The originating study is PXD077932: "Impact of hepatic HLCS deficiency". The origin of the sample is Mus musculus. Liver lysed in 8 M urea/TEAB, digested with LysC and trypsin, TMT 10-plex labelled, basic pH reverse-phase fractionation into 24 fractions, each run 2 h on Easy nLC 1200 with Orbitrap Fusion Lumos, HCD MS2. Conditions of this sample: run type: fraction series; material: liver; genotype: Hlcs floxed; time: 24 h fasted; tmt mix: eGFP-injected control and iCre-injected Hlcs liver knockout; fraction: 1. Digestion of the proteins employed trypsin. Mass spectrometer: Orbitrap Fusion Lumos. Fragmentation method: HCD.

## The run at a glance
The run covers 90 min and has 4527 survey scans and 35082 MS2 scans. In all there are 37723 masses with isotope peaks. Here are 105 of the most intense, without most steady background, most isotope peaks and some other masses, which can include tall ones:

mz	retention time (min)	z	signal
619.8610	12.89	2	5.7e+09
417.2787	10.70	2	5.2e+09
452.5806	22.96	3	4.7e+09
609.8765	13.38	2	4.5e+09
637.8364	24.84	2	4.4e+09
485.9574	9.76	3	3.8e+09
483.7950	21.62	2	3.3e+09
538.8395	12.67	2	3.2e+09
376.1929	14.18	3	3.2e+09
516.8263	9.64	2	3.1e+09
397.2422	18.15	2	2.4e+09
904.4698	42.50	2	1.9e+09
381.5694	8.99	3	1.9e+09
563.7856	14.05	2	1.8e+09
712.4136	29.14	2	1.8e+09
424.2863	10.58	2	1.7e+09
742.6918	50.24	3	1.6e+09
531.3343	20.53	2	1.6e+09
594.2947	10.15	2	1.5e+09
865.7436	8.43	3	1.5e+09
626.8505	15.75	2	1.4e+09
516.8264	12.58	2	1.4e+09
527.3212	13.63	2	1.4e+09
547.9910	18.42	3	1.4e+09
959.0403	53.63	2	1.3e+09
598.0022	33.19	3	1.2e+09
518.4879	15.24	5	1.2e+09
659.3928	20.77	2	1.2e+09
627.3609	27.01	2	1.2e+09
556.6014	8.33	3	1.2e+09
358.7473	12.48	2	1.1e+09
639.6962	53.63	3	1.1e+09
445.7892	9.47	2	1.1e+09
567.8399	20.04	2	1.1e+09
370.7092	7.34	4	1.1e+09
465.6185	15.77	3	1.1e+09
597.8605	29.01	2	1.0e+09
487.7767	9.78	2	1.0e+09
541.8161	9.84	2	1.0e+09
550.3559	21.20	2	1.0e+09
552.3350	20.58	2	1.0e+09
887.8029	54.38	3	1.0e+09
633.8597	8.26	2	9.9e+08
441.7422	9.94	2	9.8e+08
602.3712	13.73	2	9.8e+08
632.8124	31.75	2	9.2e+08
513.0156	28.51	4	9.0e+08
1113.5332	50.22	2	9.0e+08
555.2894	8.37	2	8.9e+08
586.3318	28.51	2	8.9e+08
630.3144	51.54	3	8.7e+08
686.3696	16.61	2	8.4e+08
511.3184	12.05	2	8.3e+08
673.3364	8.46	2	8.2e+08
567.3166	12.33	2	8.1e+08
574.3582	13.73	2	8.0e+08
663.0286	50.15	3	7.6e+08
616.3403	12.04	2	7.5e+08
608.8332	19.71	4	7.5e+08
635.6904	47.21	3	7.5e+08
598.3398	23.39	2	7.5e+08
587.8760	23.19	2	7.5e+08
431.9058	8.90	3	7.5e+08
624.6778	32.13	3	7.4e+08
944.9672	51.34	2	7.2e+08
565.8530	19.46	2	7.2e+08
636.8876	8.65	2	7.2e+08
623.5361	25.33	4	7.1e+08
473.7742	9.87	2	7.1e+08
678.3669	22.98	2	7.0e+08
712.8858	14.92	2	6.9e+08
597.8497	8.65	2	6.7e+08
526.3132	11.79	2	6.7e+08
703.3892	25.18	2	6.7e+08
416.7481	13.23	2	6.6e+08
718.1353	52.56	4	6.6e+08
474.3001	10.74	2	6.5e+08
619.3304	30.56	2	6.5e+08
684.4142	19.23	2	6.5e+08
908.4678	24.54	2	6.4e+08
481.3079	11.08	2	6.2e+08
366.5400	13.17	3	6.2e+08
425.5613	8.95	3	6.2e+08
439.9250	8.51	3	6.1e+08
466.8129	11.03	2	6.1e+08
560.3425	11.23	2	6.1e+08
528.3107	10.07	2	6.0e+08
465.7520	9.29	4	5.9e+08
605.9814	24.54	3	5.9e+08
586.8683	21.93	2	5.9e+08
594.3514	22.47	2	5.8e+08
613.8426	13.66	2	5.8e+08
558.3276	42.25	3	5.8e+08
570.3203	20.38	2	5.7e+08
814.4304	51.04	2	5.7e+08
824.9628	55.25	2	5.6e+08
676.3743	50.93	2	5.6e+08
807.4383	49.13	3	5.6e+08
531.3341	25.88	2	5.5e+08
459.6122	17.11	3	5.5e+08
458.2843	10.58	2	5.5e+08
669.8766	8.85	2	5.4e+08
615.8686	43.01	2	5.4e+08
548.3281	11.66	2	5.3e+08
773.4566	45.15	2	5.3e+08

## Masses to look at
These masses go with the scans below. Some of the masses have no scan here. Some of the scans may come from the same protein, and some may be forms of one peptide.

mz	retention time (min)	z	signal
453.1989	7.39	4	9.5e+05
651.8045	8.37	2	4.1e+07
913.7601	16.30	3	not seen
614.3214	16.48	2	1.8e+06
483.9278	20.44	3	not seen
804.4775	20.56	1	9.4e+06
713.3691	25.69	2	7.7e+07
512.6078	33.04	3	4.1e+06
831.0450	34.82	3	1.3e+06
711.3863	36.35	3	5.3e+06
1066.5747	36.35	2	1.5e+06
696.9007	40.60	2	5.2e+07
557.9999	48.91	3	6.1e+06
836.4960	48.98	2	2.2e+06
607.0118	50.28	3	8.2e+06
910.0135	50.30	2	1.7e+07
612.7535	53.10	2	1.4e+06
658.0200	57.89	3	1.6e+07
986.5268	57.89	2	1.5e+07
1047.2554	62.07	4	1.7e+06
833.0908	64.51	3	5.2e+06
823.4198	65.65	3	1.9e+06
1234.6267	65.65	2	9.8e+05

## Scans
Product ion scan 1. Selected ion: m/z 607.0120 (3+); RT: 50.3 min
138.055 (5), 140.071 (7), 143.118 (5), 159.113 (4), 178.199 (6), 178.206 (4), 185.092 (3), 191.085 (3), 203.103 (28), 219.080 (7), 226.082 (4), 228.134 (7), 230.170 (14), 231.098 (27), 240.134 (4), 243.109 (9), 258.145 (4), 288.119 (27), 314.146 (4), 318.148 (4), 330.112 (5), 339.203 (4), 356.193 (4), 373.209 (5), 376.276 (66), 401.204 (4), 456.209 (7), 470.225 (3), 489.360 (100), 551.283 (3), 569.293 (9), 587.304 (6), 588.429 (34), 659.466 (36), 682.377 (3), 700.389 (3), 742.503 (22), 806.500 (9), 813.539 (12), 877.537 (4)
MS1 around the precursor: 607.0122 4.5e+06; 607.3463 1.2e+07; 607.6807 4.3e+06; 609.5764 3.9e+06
Fragment annotation: 376.276 is y1 +K(tmt) | 489.360 is y2 +I | 588.429 is y3 +V | 659.466 is y4 +A | 806.500 is y5 +M(ox) | 877.537 is y6 +A | 231.098 is b2 +TE | 288.119 is b3 +G | 401.204 is b4 +L | 587.304 is b6 +SV | 700.389 is b7 +L | 742.503 is y5-CH4SO | 813.539 is y6-CH4SO | 470.225 is b5-H2O | 569.293 is b6-H2O | 682.377 is b7-H2O | 203.103 is a2 | 373.209 is a4 | 191.085 is internal AM(ox)-CO | 219.080 is internal AM(ox) | 228.134 is internal LN | 240.134 is internal GLS-H2O | 243.109 is internal NQ | 258.145 is internal GLS | 314.146 is internal NQA | 318.148 is internal M(ox)AV | 356.193 is internal LNQ | 230.170 is tag ion
Candidates:
  TEGLSVLNQAM(ox)AVIK(tmt) (confidence 0.99)
From: Eukaryotic translation initiation factor 2 subunit 1 (Eif2s1, Q6ZWX6)

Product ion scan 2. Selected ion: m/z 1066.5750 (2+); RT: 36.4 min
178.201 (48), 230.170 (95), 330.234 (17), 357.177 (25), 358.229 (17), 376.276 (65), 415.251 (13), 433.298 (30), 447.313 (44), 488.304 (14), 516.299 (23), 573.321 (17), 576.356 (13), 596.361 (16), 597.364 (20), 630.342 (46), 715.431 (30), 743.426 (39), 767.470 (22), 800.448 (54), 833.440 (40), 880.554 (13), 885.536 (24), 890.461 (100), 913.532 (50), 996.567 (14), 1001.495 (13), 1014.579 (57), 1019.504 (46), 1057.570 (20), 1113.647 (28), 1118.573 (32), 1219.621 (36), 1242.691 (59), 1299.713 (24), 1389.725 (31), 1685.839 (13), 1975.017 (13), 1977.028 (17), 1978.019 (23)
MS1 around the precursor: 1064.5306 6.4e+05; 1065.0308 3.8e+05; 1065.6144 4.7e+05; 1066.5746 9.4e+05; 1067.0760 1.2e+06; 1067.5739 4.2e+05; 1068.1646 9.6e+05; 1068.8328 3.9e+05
Fragment annotation: 376.276 is y1 +K(tmt) | 447.313 is y2 +A | 576.356 is y3 +E | 833.440 is y5 +PC(cam) | 890.461 is y6 +G | 1019.504 is y7 +E | 1118.573 is y8 +V | 1219.621 is y9 +T | 1389.725 is y11 +GL | 358.229 is b2 +(tmt)-GA | 415.251 is b3 +G | 516.299 is b4 +T | 573.321 is b5 +G | 630.342 is b6 +G | 743.426 is b7 +L | 800.448 is b8 +G | 913.532 is b9 +L | 1014.579 is b10 +T | 1113.647 is b11 +V | 1242.691 is b12 +E | 1299.713 is b13 +G | 1685.839 is b16 +PC(cam)E | 1001.495 is y7-H2O | 996.567 is b10-H2O | 330.234 is a2 | 488.304 is a4 | 715.431 is a7 | 885.536 is a9 | 1057.570 is precursor-H2O++ | 230.170 is tag ion
Candidates:
  (tmt)-GAGTGGLGLTVEGPC(cam)EAK(tmt) (confidence 0.99)
From: Filamin-B (Flnb, Q80X90) (or a close relative)

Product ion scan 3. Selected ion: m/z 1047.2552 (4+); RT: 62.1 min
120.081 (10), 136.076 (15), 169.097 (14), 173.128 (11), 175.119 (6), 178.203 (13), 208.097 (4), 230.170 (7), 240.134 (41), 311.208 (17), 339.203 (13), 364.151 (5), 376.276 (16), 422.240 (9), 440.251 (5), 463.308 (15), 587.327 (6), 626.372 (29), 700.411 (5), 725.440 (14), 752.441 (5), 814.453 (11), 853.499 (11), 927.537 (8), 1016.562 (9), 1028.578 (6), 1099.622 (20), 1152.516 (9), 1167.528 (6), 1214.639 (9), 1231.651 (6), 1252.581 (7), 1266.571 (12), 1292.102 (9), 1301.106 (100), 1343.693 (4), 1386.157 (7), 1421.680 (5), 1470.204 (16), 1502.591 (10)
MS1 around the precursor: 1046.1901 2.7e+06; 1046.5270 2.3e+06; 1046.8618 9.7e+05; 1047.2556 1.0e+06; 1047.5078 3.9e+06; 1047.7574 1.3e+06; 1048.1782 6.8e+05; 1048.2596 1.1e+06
Fragment annotation: 376.276 is y1 +K(tmt) | 463.308 is y2 +S | 626.372 is y3 +Y | 725.440 is y4 +V | 853.499 is y5 +Q | 1016.562 is y6 +Y | 1231.651 is y8 +NT | 1214.639 is b10 | 1152.516 is b19++ | 1266.571 is b21++ +LD | 1301.106 is y19-NH3++ | 120.081 is immonium F | 136.076 is immonium Y | 230.170 is tag ion
Candidates:
  WPDFNTVVVRPQEQEM(ox)TDDLDFYINTYQVYSK(tmt) (confidence 0.85)
  another sequence or form (confidence 0.15)
From: Glycine N-acyltransferase (Glyat, Q91XE0)

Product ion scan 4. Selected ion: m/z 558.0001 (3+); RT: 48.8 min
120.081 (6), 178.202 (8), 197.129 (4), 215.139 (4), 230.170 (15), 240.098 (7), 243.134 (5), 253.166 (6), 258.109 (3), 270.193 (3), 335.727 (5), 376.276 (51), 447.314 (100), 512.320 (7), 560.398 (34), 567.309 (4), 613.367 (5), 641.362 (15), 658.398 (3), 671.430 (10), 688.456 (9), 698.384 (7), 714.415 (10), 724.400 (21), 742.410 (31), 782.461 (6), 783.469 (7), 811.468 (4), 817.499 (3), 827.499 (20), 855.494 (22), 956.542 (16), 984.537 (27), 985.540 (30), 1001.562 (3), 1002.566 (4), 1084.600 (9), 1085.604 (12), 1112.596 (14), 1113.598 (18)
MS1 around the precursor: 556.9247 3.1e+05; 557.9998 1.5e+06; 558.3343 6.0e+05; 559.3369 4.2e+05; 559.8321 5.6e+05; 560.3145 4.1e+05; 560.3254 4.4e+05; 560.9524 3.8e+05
Fragment annotation: 376.276 is y1 +K(tmt) | 447.314 is y2 +A | 560.398 is y3 +L | 688.456 is y4 +Q | 817.499 is y5 +E | 270.193 is b2 +IR | 512.320 is b4 +LE | 641.362 is b5 +E | 742.410 is b6 +T | 855.494 is b7 +L | 984.537 is b8 +E | 1112.596 is b9 +Q | 671.430 is y4-NH3 | 253.166 is b2-NH3 | 724.400 is b6-H2O | 613.367 is a5 | 714.415 is a6 | 827.499 is a7 | 956.542 is a8 | 1084.600 is a9 | 197.129 is internal TL-H2O | 215.139 is internal TL | 240.098 is internal EQ-H2O | 243.134 is internal LE | 258.109 is internal EQ | 230.170 is tag ion | 985.540 is b8 isotope | 1113.598 is b9 isotope
Candidates:
  IRLEETLEQLAK(tmt) (confidence 0.99)
From: Oxysterol-binding protein 1 (Osbp, Q3B7Z2)

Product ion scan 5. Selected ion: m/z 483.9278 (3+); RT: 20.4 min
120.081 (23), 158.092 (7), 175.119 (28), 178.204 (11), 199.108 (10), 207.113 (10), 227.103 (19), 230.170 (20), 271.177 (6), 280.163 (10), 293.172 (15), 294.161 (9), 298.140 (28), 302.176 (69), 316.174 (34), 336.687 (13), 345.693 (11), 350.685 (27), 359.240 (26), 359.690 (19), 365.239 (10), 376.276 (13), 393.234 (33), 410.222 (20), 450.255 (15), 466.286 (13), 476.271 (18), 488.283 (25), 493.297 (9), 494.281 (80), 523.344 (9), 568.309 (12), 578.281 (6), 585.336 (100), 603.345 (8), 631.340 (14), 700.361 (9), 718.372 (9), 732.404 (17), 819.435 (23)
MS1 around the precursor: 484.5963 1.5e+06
Fragment annotation: 175.119 is y1 +R | 359.240 is y3 +AL | 488.283 is y4 +E | 585.336 is y5 +P | 293.172 is y5++ | 732.404 is y6 +F | 819.435 is y7 +S | 410.222 is y7++ | 393.234 is b1 +(tmt)-Y | 494.281 is b2 +T | 631.340 is b3 +H | 316.174 is b3++ | 718.372 is b4 +S | 359.690 is b4++ | 158.092 is y1-NH3 | 271.177 is y2-NH3 | 568.309 is y5-NH3 | 476.271 is b2-H2O | 700.361 is b4-H2O | 350.685 is b4-H2O++ | 365.239 is a1 | 466.286 is a2 | 603.345 is a3 | 199.108 is internal PE-CO | 227.103 is internal PE | 298.140 is internal PEA | 120.081 is immonium F | 230.170 is tag ion
Candidates:
  (tmt)-YTHSFPEALR (confidence 0.99)
From: NAD kinase 2, mitochondrial (Nadk2, Q8C5H8)

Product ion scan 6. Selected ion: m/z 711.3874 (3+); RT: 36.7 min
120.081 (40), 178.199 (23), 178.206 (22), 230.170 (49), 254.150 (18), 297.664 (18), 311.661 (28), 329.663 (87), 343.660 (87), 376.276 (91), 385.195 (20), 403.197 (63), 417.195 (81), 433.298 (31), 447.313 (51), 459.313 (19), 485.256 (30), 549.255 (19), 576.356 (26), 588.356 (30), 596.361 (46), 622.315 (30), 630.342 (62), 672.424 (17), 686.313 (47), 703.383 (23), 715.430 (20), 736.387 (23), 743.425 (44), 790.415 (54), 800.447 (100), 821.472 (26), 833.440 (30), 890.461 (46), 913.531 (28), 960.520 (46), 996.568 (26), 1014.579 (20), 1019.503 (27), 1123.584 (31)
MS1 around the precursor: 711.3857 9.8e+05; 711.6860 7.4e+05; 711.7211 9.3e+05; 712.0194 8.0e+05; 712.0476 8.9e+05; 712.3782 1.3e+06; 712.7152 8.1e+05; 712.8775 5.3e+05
The same neutral mass as scan 2, at another charge and at about the same time. Shared peaks include scan 2's b9, b10, y1, y2, y3, y5, y6 and y7.
Fragment annotation: 376.276 is y1 +K(tmt) | 447.313 is y2 +A | 576.356 is y3 +E | 736.387 is y4 +C(cam) | 833.440 is y5 +P | 890.461 is y6 +G | 1019.503 is y7 +E | 630.342 is b6 | 743.425 is b7 +L | 800.447 is b8 +G | 913.531 is b9 +L | 1014.579 is b10 +T | 996.568 is b10-H2O | 715.430 is a7 | 230.170 is tag ion
Candidates:
  (tmt)-GAGTGGLGLTVEGPC(cam)EAK(tmt) (confidence 0.99)
From: Filamin-B (Flnb, Q80X90) (or a close relative)

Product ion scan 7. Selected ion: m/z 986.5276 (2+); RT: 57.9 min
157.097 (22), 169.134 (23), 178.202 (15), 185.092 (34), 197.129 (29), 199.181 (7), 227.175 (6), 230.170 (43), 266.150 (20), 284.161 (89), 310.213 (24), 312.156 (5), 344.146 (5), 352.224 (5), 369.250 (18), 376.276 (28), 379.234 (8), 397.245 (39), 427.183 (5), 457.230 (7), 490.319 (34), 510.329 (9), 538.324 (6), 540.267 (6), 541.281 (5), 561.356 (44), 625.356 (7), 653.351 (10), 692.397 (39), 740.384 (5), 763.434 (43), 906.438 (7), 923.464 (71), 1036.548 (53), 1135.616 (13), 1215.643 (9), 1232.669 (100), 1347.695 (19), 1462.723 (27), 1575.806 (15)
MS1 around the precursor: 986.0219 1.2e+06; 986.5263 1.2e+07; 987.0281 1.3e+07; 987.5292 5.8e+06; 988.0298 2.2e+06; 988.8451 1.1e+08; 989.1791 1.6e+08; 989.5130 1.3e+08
Fragment annotation: 376.276 is y1 +K(tmt) | 490.319 is y2 +N | 561.356 is y3 +A | 692.397 is y4 +M | 763.434 is y5 +A | 923.464 is y6 +C(cam) | 1036.548 is y7 +L | 1135.616 is y8 +V | 1232.669 is y9 +P | 1347.695 is y10 +D | 1462.723 is y11 +D | 1575.806 is y12 +L | 185.092 is b2 +SP | 284.161 is b3 +V | 397.245 is b4 +L | 510.329 is b5 +L | 625.356 is b6 +D | 740.384 is b7 +D | 906.438 is y6-NH3 | 1215.643 is y9-NH3 | 266.150 is b3-H2O | 379.234 is b4-H2O | 157.097 is a2 | 369.250 is a4 | 169.134 is internal PV-CO | 197.129 is internal PV | 199.181 is internal LL-CO | 227.175 is internal LL | 310.213 is internal PVL | 312.156 is internal DPV | 344.146 is internal LDD | 427.183 is internal DDPV | 457.230 is internal LLDD | 538.324 is internal PVLLD | 541.281 is internal PVLC(cam)A | 653.351 is internal PVLLDD | 230.170 is tag ion
Candidates:
  SPVLLDDPVLC(cam)AMANK(tmt) (confidence 0.99)
From: 3-alpha-hydroxysteroid dehydrogenase type 1 (Akr1c14, Q91WT7)

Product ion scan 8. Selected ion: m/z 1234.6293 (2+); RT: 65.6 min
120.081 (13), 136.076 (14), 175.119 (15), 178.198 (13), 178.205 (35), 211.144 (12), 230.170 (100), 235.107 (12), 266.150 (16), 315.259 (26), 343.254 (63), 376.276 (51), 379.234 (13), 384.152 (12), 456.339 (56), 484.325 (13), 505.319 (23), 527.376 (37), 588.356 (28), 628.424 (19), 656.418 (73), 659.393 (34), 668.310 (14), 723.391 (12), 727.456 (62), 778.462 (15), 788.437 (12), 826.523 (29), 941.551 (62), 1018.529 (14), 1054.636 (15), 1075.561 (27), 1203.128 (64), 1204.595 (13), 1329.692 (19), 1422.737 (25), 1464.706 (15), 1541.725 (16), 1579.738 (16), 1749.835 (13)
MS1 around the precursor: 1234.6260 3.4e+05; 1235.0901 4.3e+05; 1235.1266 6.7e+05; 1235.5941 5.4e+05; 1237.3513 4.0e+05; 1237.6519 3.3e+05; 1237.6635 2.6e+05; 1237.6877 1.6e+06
Fragment annotation: 376.276 is y1 +K(tmt) | 505.319 is y2 +E | 723.391 is y4 +AM(ox) | 343.254 is b1 +(tmt)-L | 456.339 is b2 +L | 527.376 is b3 +A | 656.418 is b4 +E | 727.456 is b5 +A | 826.523 is b6 +V | 941.551 is b7 +D | 1054.636 is b8 +L | 1329.692 is b10 +C(cam)D | 588.356 is y3-CH4SO | 659.393 is y4-CH4SO | 788.437 is y5-CH4SO | 1075.561 is y7-CH4SO | 315.259 is a1 | 628.424 is a4 | 230.170 is tag ion
Candidates:
  (tmt)-LLAEAVDLC(cam)DTWEAM(ox)EK(tmt) (confidence 0.99)
From: 3-alpha-hydroxysteroid dehydrogenase type 1 (Akr1c14, Q91WT7)

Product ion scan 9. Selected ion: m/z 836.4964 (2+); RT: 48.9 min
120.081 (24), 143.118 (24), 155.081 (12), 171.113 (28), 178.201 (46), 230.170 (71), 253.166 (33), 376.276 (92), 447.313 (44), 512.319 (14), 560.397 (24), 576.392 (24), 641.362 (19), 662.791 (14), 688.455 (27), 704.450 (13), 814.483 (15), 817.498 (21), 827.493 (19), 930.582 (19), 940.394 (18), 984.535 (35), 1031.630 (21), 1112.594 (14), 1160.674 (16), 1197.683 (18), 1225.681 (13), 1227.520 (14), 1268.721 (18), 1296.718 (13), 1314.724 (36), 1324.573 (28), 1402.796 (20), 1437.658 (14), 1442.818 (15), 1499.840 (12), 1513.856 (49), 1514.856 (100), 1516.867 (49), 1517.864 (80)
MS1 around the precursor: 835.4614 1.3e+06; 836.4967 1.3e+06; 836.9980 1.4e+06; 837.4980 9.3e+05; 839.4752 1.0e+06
The same neutral mass as scan 4, in a different charge state and at about the same time. The peaks in common include scan 4's b5, b8, b9, y1, y2, y3, y4 and y5.
Fragment annotation: 376.276 is y1 +K(tmt) | 447.313 is y2 +A | 560.397 is y3 +L | 688.455 is y4 +Q | 817.498 is y5 +E | 930.582 is y6 +L | 1031.630 is y7 +T | 1160.674 is y8 +E | 1402.796 is y10 +LE | 512.319 is b4 | 641.362 is b5 +E | 984.535 is b8 +TLE | 1112.594 is b9 +Q | 1225.681 is b10 +L | 1296.718 is b11 +A | 253.166 is b2-NH3 | 1197.683 is a10 | 1268.721 is a11 | 827.493 is precursor-H2O++ | 230.170 is tag ion
Candidates:
  IRLEETLEQLAK(tmt) (confidence 0.99)
From: Oxysterol-binding protein 1 (Osbp, Q3B7Z2)

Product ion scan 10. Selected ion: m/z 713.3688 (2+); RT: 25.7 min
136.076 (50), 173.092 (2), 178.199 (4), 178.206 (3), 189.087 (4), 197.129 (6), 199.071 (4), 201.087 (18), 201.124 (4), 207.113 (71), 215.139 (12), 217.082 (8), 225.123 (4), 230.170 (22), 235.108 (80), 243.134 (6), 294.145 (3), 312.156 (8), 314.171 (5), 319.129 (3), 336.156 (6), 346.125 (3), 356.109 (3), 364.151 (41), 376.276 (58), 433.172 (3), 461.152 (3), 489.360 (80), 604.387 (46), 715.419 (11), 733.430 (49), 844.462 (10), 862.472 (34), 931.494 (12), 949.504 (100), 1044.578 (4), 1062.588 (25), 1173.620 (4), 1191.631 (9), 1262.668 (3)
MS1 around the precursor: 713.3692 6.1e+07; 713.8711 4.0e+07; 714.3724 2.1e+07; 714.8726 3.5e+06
Fragment annotation: 376.276 is y1 +K(tmt) | 489.360 is y2 +L | 604.387 is y3 +D | 733.430 is y4 +E | 862.472 is y5 +E | 949.504 is y6 +S | 1062.588 is y7 +L | 1191.631 is y8 +E | 1262.668 is y9 +A | 235.108 is b2 +YA | 364.151 is b3 +E | 715.419 is y4-H2O | 844.462 is y5-H2O | 931.494 is y6-H2O | 1044.578 is y7-H2O | 1173.620 is y8-H2O | 207.113 is a2 | 336.156 is a3 | 173.092 is internal AE-CO | 189.087 is internal SE-CO | 199.071 is internal SE-H2O | 201.087 is internal AE | 201.124 is internal LS | 215.139 is internal EL-CO | 217.082 is internal SE | 225.123 is internal EL-H2O | 243.134 is internal EL | 314.171 is internal AEL | 346.125 is internal SEE | 461.152 is internal SEED | 136.076 is immonium Y | 230.170 is tag ion
Candidates:
  YAELSEEDLK(tmt) (confidence 0.99)
From: NAD kinase 2, mitochondrial (Nadk2, Q8C5H8)

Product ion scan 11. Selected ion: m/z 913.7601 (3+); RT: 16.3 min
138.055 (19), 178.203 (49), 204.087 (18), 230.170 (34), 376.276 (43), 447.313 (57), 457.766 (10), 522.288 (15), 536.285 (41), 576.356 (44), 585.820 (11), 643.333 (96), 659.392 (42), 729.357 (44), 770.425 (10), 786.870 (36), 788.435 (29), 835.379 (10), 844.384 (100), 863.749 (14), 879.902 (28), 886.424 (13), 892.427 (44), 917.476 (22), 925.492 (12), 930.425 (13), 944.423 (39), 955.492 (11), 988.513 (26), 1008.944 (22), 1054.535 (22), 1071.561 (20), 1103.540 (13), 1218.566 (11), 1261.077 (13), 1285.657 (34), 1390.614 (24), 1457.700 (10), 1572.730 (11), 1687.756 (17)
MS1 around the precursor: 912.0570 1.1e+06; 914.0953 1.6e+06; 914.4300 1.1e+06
Fragment annotation: 376.276 is y1 +K(tmt) | 447.313 is y2 +A | 576.356 is y3 +E | 1071.561 is b7 | 536.285 is b7++ | 585.820 is b8++ +V | 1285.657 is b9 +D | 643.333 is b9++ | 1457.700 is b11 +GD | 729.357 is b11++ | 1572.730 is b12 +D | 786.870 is b12++ | 1687.756 is b13 +D | 844.384 is b13++ | 879.902 is b14++ +A | 944.423 is b15++ +E | 1008.944 is b16++ +E | 659.392 is y4-CH4SO | 788.435 is y5-CH4SO | 917.476 is y6-CH4SO | 988.513 is y7-CH4SO | 1103.540 is y8-CH4SO | 1218.566 is y9-CH4SO | 1390.614 is y11-CH4SO | 925.492 is b6-NH3 | 1054.535 is b7-NH3 | 835.379 is b13-H2O++ | 892.427 is precursor-CH4SO+++ | 230.170 is tag ion
Candidates:
  (tmt)-LERENAEVDGDDDAEEM(ox)EAK(tmt) (confidence 0.99)
From: Eukaryotic translation initiation factor 2 subunit 1 (Eif2s1, Q6ZWX6)

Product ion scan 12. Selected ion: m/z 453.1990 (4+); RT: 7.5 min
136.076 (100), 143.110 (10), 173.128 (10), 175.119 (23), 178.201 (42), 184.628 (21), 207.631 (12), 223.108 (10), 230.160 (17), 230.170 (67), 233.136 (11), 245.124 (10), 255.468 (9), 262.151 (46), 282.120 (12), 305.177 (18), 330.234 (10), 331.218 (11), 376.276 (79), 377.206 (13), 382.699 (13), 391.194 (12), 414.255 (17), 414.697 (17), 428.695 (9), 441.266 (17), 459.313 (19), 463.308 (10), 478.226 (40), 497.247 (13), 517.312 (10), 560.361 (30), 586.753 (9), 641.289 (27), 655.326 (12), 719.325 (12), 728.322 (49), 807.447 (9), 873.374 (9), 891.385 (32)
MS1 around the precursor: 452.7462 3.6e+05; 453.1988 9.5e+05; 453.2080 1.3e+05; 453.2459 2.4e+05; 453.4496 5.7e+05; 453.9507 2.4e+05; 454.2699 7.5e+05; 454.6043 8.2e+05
Fragment annotation: 175.119 is y1 +R | 262.151 is y2 +S | 391.194 is y3 +E | 478.226 is y4 +S | 641.289 is y5 +Y | 728.322 is y6 +S | 891.385 is y7 +Y | 586.753 is y10++ +GSH | 377.206 is b1 +(tmt)-M(ox) | 245.124 is y2-NH3 | 873.374 is y7-H2O | 282.120 is internal GSH | 136.076 is immonium Y | 230.170 is tag ion
Candidates:
  (tmt)-M(ox)M(ox)NGSHYSYSESR (confidence 0.99)
From: Parkinson disease protein 7 homolog (Park7, Q99LX0)

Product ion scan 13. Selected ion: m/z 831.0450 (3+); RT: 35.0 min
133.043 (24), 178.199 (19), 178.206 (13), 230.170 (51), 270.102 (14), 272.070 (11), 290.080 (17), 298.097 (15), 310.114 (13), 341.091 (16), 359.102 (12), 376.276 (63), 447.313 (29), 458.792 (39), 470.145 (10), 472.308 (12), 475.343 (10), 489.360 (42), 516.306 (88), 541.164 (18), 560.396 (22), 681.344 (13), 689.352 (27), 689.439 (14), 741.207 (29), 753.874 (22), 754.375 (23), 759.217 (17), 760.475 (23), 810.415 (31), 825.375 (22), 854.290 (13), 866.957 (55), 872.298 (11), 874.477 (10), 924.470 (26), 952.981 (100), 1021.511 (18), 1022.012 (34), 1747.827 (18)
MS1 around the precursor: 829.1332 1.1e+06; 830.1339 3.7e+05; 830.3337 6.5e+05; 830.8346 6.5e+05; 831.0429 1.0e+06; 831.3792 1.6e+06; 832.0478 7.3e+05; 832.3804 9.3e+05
Fragment annotation: -
Candidates: unidentified

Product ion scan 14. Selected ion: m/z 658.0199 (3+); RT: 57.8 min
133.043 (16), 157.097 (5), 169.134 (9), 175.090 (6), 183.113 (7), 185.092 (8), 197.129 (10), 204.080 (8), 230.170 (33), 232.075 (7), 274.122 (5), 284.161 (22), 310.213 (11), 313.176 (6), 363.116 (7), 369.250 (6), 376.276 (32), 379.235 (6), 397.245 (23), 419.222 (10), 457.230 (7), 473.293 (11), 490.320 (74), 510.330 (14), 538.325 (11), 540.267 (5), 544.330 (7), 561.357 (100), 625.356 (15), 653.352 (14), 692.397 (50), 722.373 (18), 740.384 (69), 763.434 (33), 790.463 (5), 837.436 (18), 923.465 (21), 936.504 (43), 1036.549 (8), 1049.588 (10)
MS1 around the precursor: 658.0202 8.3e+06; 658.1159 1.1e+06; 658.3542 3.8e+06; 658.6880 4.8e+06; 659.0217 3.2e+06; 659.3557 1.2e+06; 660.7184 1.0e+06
The same neutral mass as scan 7, at another charge and at about the same time. The peaks in common include that scan's b7, y1, y2, y3, y4, y5, y6 and y7.
Fragment annotation: 376.276 is y1 +K(tmt) | 490.320 is y2 +N | 561.357 is y3 +A | 692.397 is y4 +M | 763.434 is y5 +A | 923.465 is y6 +C(cam) | 1036.549 is y7 +L | 185.092 is b2 +SP | 284.161 is b3 +V | 397.245 is b4 +L | 510.330 is b5 +L | 625.356 is b6 +D | 740.384 is b7 +D | 837.436 is b8 +P | 936.504 is b9 +V | 1049.588 is b10 +L | 473.293 is y2-NH3 | 544.330 is y3-NH3 | 379.235 is b4-H2O | 722.373 is b7-H2O | 157.097 is a2 | 369.250 is a4 | 169.134 is internal PV-CO | 197.129 is internal PV | 204.080 is internal C(cam)A-CO | 232.075 is internal C(cam)A | 274.122 is internal LC(cam) | 310.213 is internal PVL | 363.116 is internal C(cam)AM | 457.230 is internal LLDD | 538.325 is internal PVLLD | 653.352 is internal PVLLDD | 133.043 is immonium C(cam) | 230.170 is tag ion
Candidates:
  SPVLLDDPVLC(cam)AMANK(tmt) (confidence 0.99)
From: 3-alpha-hydroxysteroid dehydrogenase type 1 (Akr1c14, Q91WT7)

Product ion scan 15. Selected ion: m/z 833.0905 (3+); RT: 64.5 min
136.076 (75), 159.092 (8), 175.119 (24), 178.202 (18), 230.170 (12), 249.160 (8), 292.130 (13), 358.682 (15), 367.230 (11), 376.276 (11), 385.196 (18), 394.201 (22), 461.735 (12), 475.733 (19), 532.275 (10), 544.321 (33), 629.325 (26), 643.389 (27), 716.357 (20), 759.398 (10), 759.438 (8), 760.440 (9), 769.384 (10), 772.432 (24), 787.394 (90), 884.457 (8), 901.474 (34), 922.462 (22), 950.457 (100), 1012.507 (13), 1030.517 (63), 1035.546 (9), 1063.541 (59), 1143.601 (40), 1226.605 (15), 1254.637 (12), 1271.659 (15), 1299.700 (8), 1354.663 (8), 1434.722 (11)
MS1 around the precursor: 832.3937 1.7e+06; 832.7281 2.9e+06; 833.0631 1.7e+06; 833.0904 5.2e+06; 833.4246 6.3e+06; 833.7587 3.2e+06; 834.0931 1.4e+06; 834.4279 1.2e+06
Fragment annotation: 175.119 is y1 +R | 544.321 is y5 | 643.389 is y6 +V | 772.432 is y7 +E | 901.474 is y8 +E | 1030.517 is y9 +E | 1143.601 is y10 +I | 1271.659 is y11 +Q | 1434.722 is y12 +Y | 367.230 is b1 +(tmt)-H | 629.325 is b3 +FD | 716.357 is b4 +S | 358.682 is b4++ | 787.394 is b5 +A | 394.201 is b5++ | 950.457 is b6 +Y | 475.733 is b6++ | 1063.541 is b7 +L | 532.275 is b7++ | 1226.605 is b8 +Y | 1354.663 is b9 +Q | 1012.507 is y9-H2O | 1254.637 is y11-NH3 | 769.384 is b5-H2O | 385.196 is b5-H2O++ | 759.398 is a5 | 922.462 is a6 | 1035.546 is a7 | 292.130 is internal YQ | 136.076 is immonium Y | 230.170 is tag ion
Candidates:
  (tmt)-HFDSAYLYQIEEEVGQAIR (confidence 0.99)
From: 3-alpha-hydroxysteroid dehydrogenase type 1 (Akr1c14, Q91WT7)

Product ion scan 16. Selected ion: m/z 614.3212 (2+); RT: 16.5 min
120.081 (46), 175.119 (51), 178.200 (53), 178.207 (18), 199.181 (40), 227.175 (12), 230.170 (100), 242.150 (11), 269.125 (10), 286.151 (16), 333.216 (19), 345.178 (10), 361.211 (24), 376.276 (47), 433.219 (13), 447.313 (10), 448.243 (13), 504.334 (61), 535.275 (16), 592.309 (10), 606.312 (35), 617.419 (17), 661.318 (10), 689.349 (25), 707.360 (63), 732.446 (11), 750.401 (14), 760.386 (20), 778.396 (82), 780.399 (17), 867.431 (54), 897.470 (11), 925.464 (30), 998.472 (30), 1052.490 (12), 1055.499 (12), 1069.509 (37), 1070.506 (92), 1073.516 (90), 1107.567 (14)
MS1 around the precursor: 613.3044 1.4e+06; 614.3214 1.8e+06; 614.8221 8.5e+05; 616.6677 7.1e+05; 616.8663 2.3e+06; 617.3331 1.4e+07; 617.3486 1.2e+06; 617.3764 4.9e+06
Fragment annotation: 175.119 is y1 +R | 780.399 is y7 | 867.431 is y8 +S | 361.211 is b1 +(tmt)-M | 448.243 is b2 +S | 535.275 is b3 +S | 606.312 is b4 +A | 707.360 is b5 +T | 778.396 is b6 +A | 925.464 is b7 +F | 286.151 is y2-NH3 | 433.219 is y3-NH3 | 689.349 is b5-H2O | 760.386 is b6-H2O | 333.216 is a1 | 750.401 is a6 | 897.470 is a7 | 120.081 is immonium F | 230.170 is tag ion
Candidates:
  (tmt)-MSSATAFQR (confidence 0.99)
From: Microsomal glutathione S-transferase 1 (Mgst1, Q91VS7)

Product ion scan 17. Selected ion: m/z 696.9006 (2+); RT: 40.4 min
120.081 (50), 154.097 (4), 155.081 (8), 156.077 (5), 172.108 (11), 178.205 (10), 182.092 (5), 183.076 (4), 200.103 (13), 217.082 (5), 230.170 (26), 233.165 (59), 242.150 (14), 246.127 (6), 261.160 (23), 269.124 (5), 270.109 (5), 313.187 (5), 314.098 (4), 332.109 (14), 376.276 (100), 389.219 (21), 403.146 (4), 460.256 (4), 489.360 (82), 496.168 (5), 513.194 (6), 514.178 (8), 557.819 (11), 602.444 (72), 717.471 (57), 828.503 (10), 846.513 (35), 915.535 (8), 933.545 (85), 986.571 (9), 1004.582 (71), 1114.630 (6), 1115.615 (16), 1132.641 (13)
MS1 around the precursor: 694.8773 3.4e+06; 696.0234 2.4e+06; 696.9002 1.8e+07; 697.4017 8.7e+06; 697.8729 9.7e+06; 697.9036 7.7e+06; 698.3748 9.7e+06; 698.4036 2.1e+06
Fragment annotation: 376.276 is y1 +K(tmt) | 489.360 is y2 +L | 602.444 is y3 +L | 717.471 is y4 +D | 846.513 is y5 +E | 933.545 is y6 +S | 1004.582 is y7 +A | 1132.641 is y8 +Q | 261.160 is b2 +FL | 389.219 is b3 +Q | 460.256 is b4 +A | 828.503 is y5-H2O | 915.535 is y6-H2O | 986.571 is y7-H2O | 1114.630 is y8-H2O | 1115.615 is y8-NH3 | 557.819 is y8-H2O++ | 233.165 is a2 | 172.108 is internal QA-CO | 200.103 is internal QA | 217.082 is internal SE | 242.150 is internal LQ | 313.187 is internal LQA | 314.098 is internal SED-H2O | 332.109 is internal SED | 403.146 is internal ASED | 120.081 is immonium F | 230.170 is tag ion
Candidates:
  FLQASEDLLK(tmt) (confidence 0.99)
From: Nucleoside diphosphate kinase A (Nme1, P15532)

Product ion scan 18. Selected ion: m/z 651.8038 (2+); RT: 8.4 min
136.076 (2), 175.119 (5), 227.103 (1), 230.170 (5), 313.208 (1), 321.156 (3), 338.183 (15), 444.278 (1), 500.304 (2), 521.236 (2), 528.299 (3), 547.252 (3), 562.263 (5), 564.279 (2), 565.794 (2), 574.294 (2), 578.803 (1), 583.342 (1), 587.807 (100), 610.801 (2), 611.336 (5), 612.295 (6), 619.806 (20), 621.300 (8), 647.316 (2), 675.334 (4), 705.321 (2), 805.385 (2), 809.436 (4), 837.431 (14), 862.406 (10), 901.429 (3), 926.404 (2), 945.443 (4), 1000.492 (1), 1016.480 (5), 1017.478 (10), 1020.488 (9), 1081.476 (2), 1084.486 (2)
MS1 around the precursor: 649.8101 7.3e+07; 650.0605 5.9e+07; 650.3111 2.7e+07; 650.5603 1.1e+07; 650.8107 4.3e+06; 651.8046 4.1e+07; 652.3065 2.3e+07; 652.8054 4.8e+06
Fragment annotation: 175.119 is y1 +R | 338.183 is y2 +Y | 564.279 is y4 +PE | 926.404 is y8 | 321.156 is y2-NH3 | 547.252 is y4-NH3 | 647.316 is y5-CH4SO | 805.385 is y7-CH4SO | 862.406 is y8-CH4SO | 528.299 is b4-CH4SO | 574.294 is b4-H2O | 675.334 is b5-CH4SO | 901.429 is b7-CH4SO | 619.806 is precursor-CH4SO++ | 136.076 is immonium Y | 230.170 is tag ion
Candidates:
  (tmt)-M(ox)GGTM(ox)PEYR (confidence 0.90)
From: Glycine N-acyltransferase (Glyat, Q91XE0)

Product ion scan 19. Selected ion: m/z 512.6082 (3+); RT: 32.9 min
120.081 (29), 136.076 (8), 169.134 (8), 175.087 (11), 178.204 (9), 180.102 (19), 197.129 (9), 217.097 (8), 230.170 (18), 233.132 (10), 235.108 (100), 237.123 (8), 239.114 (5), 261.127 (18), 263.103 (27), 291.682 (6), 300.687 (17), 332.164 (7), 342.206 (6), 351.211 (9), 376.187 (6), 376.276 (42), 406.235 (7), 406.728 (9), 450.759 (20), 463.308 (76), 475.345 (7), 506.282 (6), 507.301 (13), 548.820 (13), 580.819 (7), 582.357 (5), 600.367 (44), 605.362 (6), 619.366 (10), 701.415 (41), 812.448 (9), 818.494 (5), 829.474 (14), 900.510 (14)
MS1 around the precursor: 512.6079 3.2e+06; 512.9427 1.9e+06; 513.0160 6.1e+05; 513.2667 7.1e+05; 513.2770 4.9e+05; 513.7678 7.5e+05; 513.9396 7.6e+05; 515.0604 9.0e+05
Fragment annotation: 376.276 is y1 +K(tmt) | 463.308 is y2 +S | 600.367 is y3 +H | 300.687 is y3++ | 701.415 is y4 +T | 351.211 is y4++ | 829.474 is y5 +Q | 900.510 is y6 +A | 450.759 is y6++ | 507.301 is y7++ +L | 580.819 is y8++ +M(ox) | 263.103 is b2 +DF | 376.187 is b3 +L | 582.357 is y3-H2O | 291.682 is y3-H2O++ | 342.206 is y4-H2O++ | 812.448 is y5-NH3 | 406.235 is y5-H2O++ | 406.728 is y5-NH3++ | 548.820 is y8-CH4SO++ | 235.108 is a2 | 233.132 is internal LM(ox)-CO | 239.114 is internal TH | 261.127 is internal LM(ox) | 332.164 is internal M(ox)LA | 120.081 is immonium F | 230.170 is tag ion
Candidates:
  DFLM(ox)LAQTHSK(tmt) (confidence 0.99)
From: Oxysterol-binding protein 1 (Osbp, Q3B7Z2)

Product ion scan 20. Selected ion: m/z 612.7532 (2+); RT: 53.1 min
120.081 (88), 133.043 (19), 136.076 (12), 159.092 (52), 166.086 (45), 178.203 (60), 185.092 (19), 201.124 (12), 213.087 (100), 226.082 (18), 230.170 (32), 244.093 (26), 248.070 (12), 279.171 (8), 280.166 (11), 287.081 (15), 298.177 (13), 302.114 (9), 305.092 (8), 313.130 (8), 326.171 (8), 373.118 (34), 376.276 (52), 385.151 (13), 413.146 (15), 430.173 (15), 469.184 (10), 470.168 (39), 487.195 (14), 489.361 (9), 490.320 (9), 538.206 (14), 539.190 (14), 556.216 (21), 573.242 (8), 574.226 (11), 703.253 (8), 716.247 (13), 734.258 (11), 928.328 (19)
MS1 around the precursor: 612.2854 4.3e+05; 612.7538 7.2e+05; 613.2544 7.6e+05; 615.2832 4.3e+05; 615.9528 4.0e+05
Fragment annotation: 166.086 is y1 +F | 279.171 is y2 +I | 244.093 is b2 +QD | 430.173 is b3 +W | 487.195 is b4 +G | 574.226 is b5 +S | 734.258 is b6 +C(cam) | 226.082 is b2-H2O | 413.146 is b3-NH3 | 469.184 is b4-H2O | 470.168 is b4-NH3 | 556.216 is b5-H2O | 716.247 is b6-H2O | 928.328 is b8-H2O | 185.092 is internal PD-CO | 213.087 is internal PD | 248.070 is internal SC(cam) | 287.081 is internal GSC(cam)-H2O | 302.114 is internal DW | 305.092 is internal GSC(cam) | 326.171 is internal PDI | 373.118 is internal C(cam)PD | 120.081 is immonium F | 133.043 is immonium C(cam) | 159.092 is immonium W
Candidates:
  QDWGSC(cam)PDIF (confidence 0.99)
From: Oxysterol-binding protein 1 (Osbp, Q3B7Z2)

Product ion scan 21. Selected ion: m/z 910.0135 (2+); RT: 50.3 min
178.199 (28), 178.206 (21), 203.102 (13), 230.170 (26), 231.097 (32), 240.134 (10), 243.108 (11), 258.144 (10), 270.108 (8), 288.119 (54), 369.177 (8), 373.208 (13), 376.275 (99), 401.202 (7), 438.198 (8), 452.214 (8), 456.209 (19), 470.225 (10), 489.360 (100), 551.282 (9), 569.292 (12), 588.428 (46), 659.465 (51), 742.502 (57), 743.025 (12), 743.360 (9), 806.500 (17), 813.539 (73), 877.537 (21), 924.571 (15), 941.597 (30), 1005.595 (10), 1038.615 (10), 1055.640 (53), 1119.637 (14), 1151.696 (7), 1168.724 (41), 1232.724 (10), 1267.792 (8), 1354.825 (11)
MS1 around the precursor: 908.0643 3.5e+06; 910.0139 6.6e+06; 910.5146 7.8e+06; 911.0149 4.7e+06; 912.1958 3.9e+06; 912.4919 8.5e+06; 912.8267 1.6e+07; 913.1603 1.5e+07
Same neutral mass as scan 1, at another charge and at about the same time. The peaks in common include scan 1's b3, b4, y1, y2, y3, y4, y5 and y6.
Fragment annotation: 376.275 is y1 +K(tmt) | 489.360 is y2 +I | 588.428 is y3 +V | 659.465 is y4 +A | 806.500 is y5 +M(ox) | 877.537 is y6 +A | 1005.595 is y7 +Q | 1119.637 is y8 +N | 1232.724 is y9 +L | 231.097 is b2 +TE | 288.119 is b3 +G | 401.202 is b4 +L | 742.502 is y5-CH4SO | 813.539 is y6-CH4SO | 941.597 is y7-CH4SO | 1055.640 is y8-CH4SO | 1168.724 is y9-CH4SO | 1267.792 is y10-CH4SO | 1354.825 is y11-CH4SO | 270.108 is b3-H2O | 470.225 is b5-H2O | 569.292 is b6-H2O | 203.102 is a2 | 373.208 is a4 | 240.134 is internal GLS-H2O | 243.108 is internal NQ | 258.144 is internal GLS | 230.170 is tag ion
Candidates:
  TEGLSVLNQAM(ox)AVIK(tmt) (confidence 0.99)
From: Eukaryotic translation initiation factor 2 subunit 1 (Eif2s1, Q6ZWX6)

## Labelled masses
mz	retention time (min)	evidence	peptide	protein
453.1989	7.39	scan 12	(tmt)-M(ox)M(ox)NGSHYSYSESR	Park7
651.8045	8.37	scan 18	(tmt)-M(ox)GGTM(ox)PEYR	Glyat
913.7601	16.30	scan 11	(tmt)-LERENAEVDGDDDAEEM(ox)EAK(tmt)	Eif2s1
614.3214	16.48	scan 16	(tmt)-MSSATAFQR	Mgst1
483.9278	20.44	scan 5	(tmt)-YTHSFPEALR	Nadk2
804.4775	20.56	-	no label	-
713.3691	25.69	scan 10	YAELSEEDLK(tmt)	Nadk2
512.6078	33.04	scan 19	DFLM(ox)LAQTHSK(tmt)	Osbp
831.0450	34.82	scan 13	no label	-
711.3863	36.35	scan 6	(tmt)-GAGTGGLGLTVEGPC(cam)EAK(tmt)	Flnb (or a close relative)
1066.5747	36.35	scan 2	(tmt)-GAGTGGLGLTVEGPC(cam)EAK(tmt)	Flnb (or a close relative)
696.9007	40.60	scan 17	FLQASEDLLK(tmt)	Nme1
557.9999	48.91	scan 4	IRLEETLEQLAK(tmt)	Osbp
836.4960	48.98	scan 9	IRLEETLEQLAK(tmt)	Osbp
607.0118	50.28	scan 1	TEGLSVLNQAM(ox)AVIK(tmt)	Eif2s1
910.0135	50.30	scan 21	TEGLSVLNQAM(ox)AVIK(tmt)	Eif2s1
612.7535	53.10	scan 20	QDWGSC(cam)PDIF	Osbp
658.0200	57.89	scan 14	SPVLLDDPVLC(cam)AMANK(tmt)	Akr1c14
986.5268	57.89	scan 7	SPVLLDDPVLC(cam)AMANK(tmt)	Akr1c14
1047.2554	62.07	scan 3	WPDFNTVVVRPQEQEM(ox)TDDLDFYINTYQVYSK(tmt)	Glyat
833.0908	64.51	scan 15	(tmt)-HFDSAYLYQIEEEVGQAIR	Akr1c14
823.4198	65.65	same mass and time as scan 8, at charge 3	(tmt)-LLAEAVDLC(cam)DTWEAM(ox)EK(tmt)	Akr1c14
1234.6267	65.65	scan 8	(tmt)-LLAEAVDLC(cam)DTWEAM(ox)EK(tmt)	Akr1c14

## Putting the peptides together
- Scans 1, 11 and 21: 2 peptides of Eukaryotic translation initiation factor 2 subunit 1 (Eif2s1, Q6ZWX6). These scans cover residues 245-259 and 293-312 of its 315 residues.
- Scans 3 and 18: 2 peptides of Glycine N-acyltransferase (Glyat, Q91XE0). These scans cover residues 50-81 and 230-238 of its 296 residues.
- Scans 4, 9, 19 and 20: 3 peptides of Oxysterol-binding protein 1 (Osbp, Q3B7Z2). These scans cover residues 276-286, 300-311 and 796-805 of its 805 residues.
- Scans 5 and 10: 2 peptides of NAD kinase 2, mitochondrial (Nadk2, Q8C5H8). These scans cover residues 77-86 and 186-195 of its 452 residues.
- Scans 7, 8, 14 and 15: 3 peptides of 3-alpha-hydroxysteroid dehydrogenase type 1 (Akr1c14, Q91WT7). These scans cover residues 48-66, 137-153 and 232-247 of its 323 residues.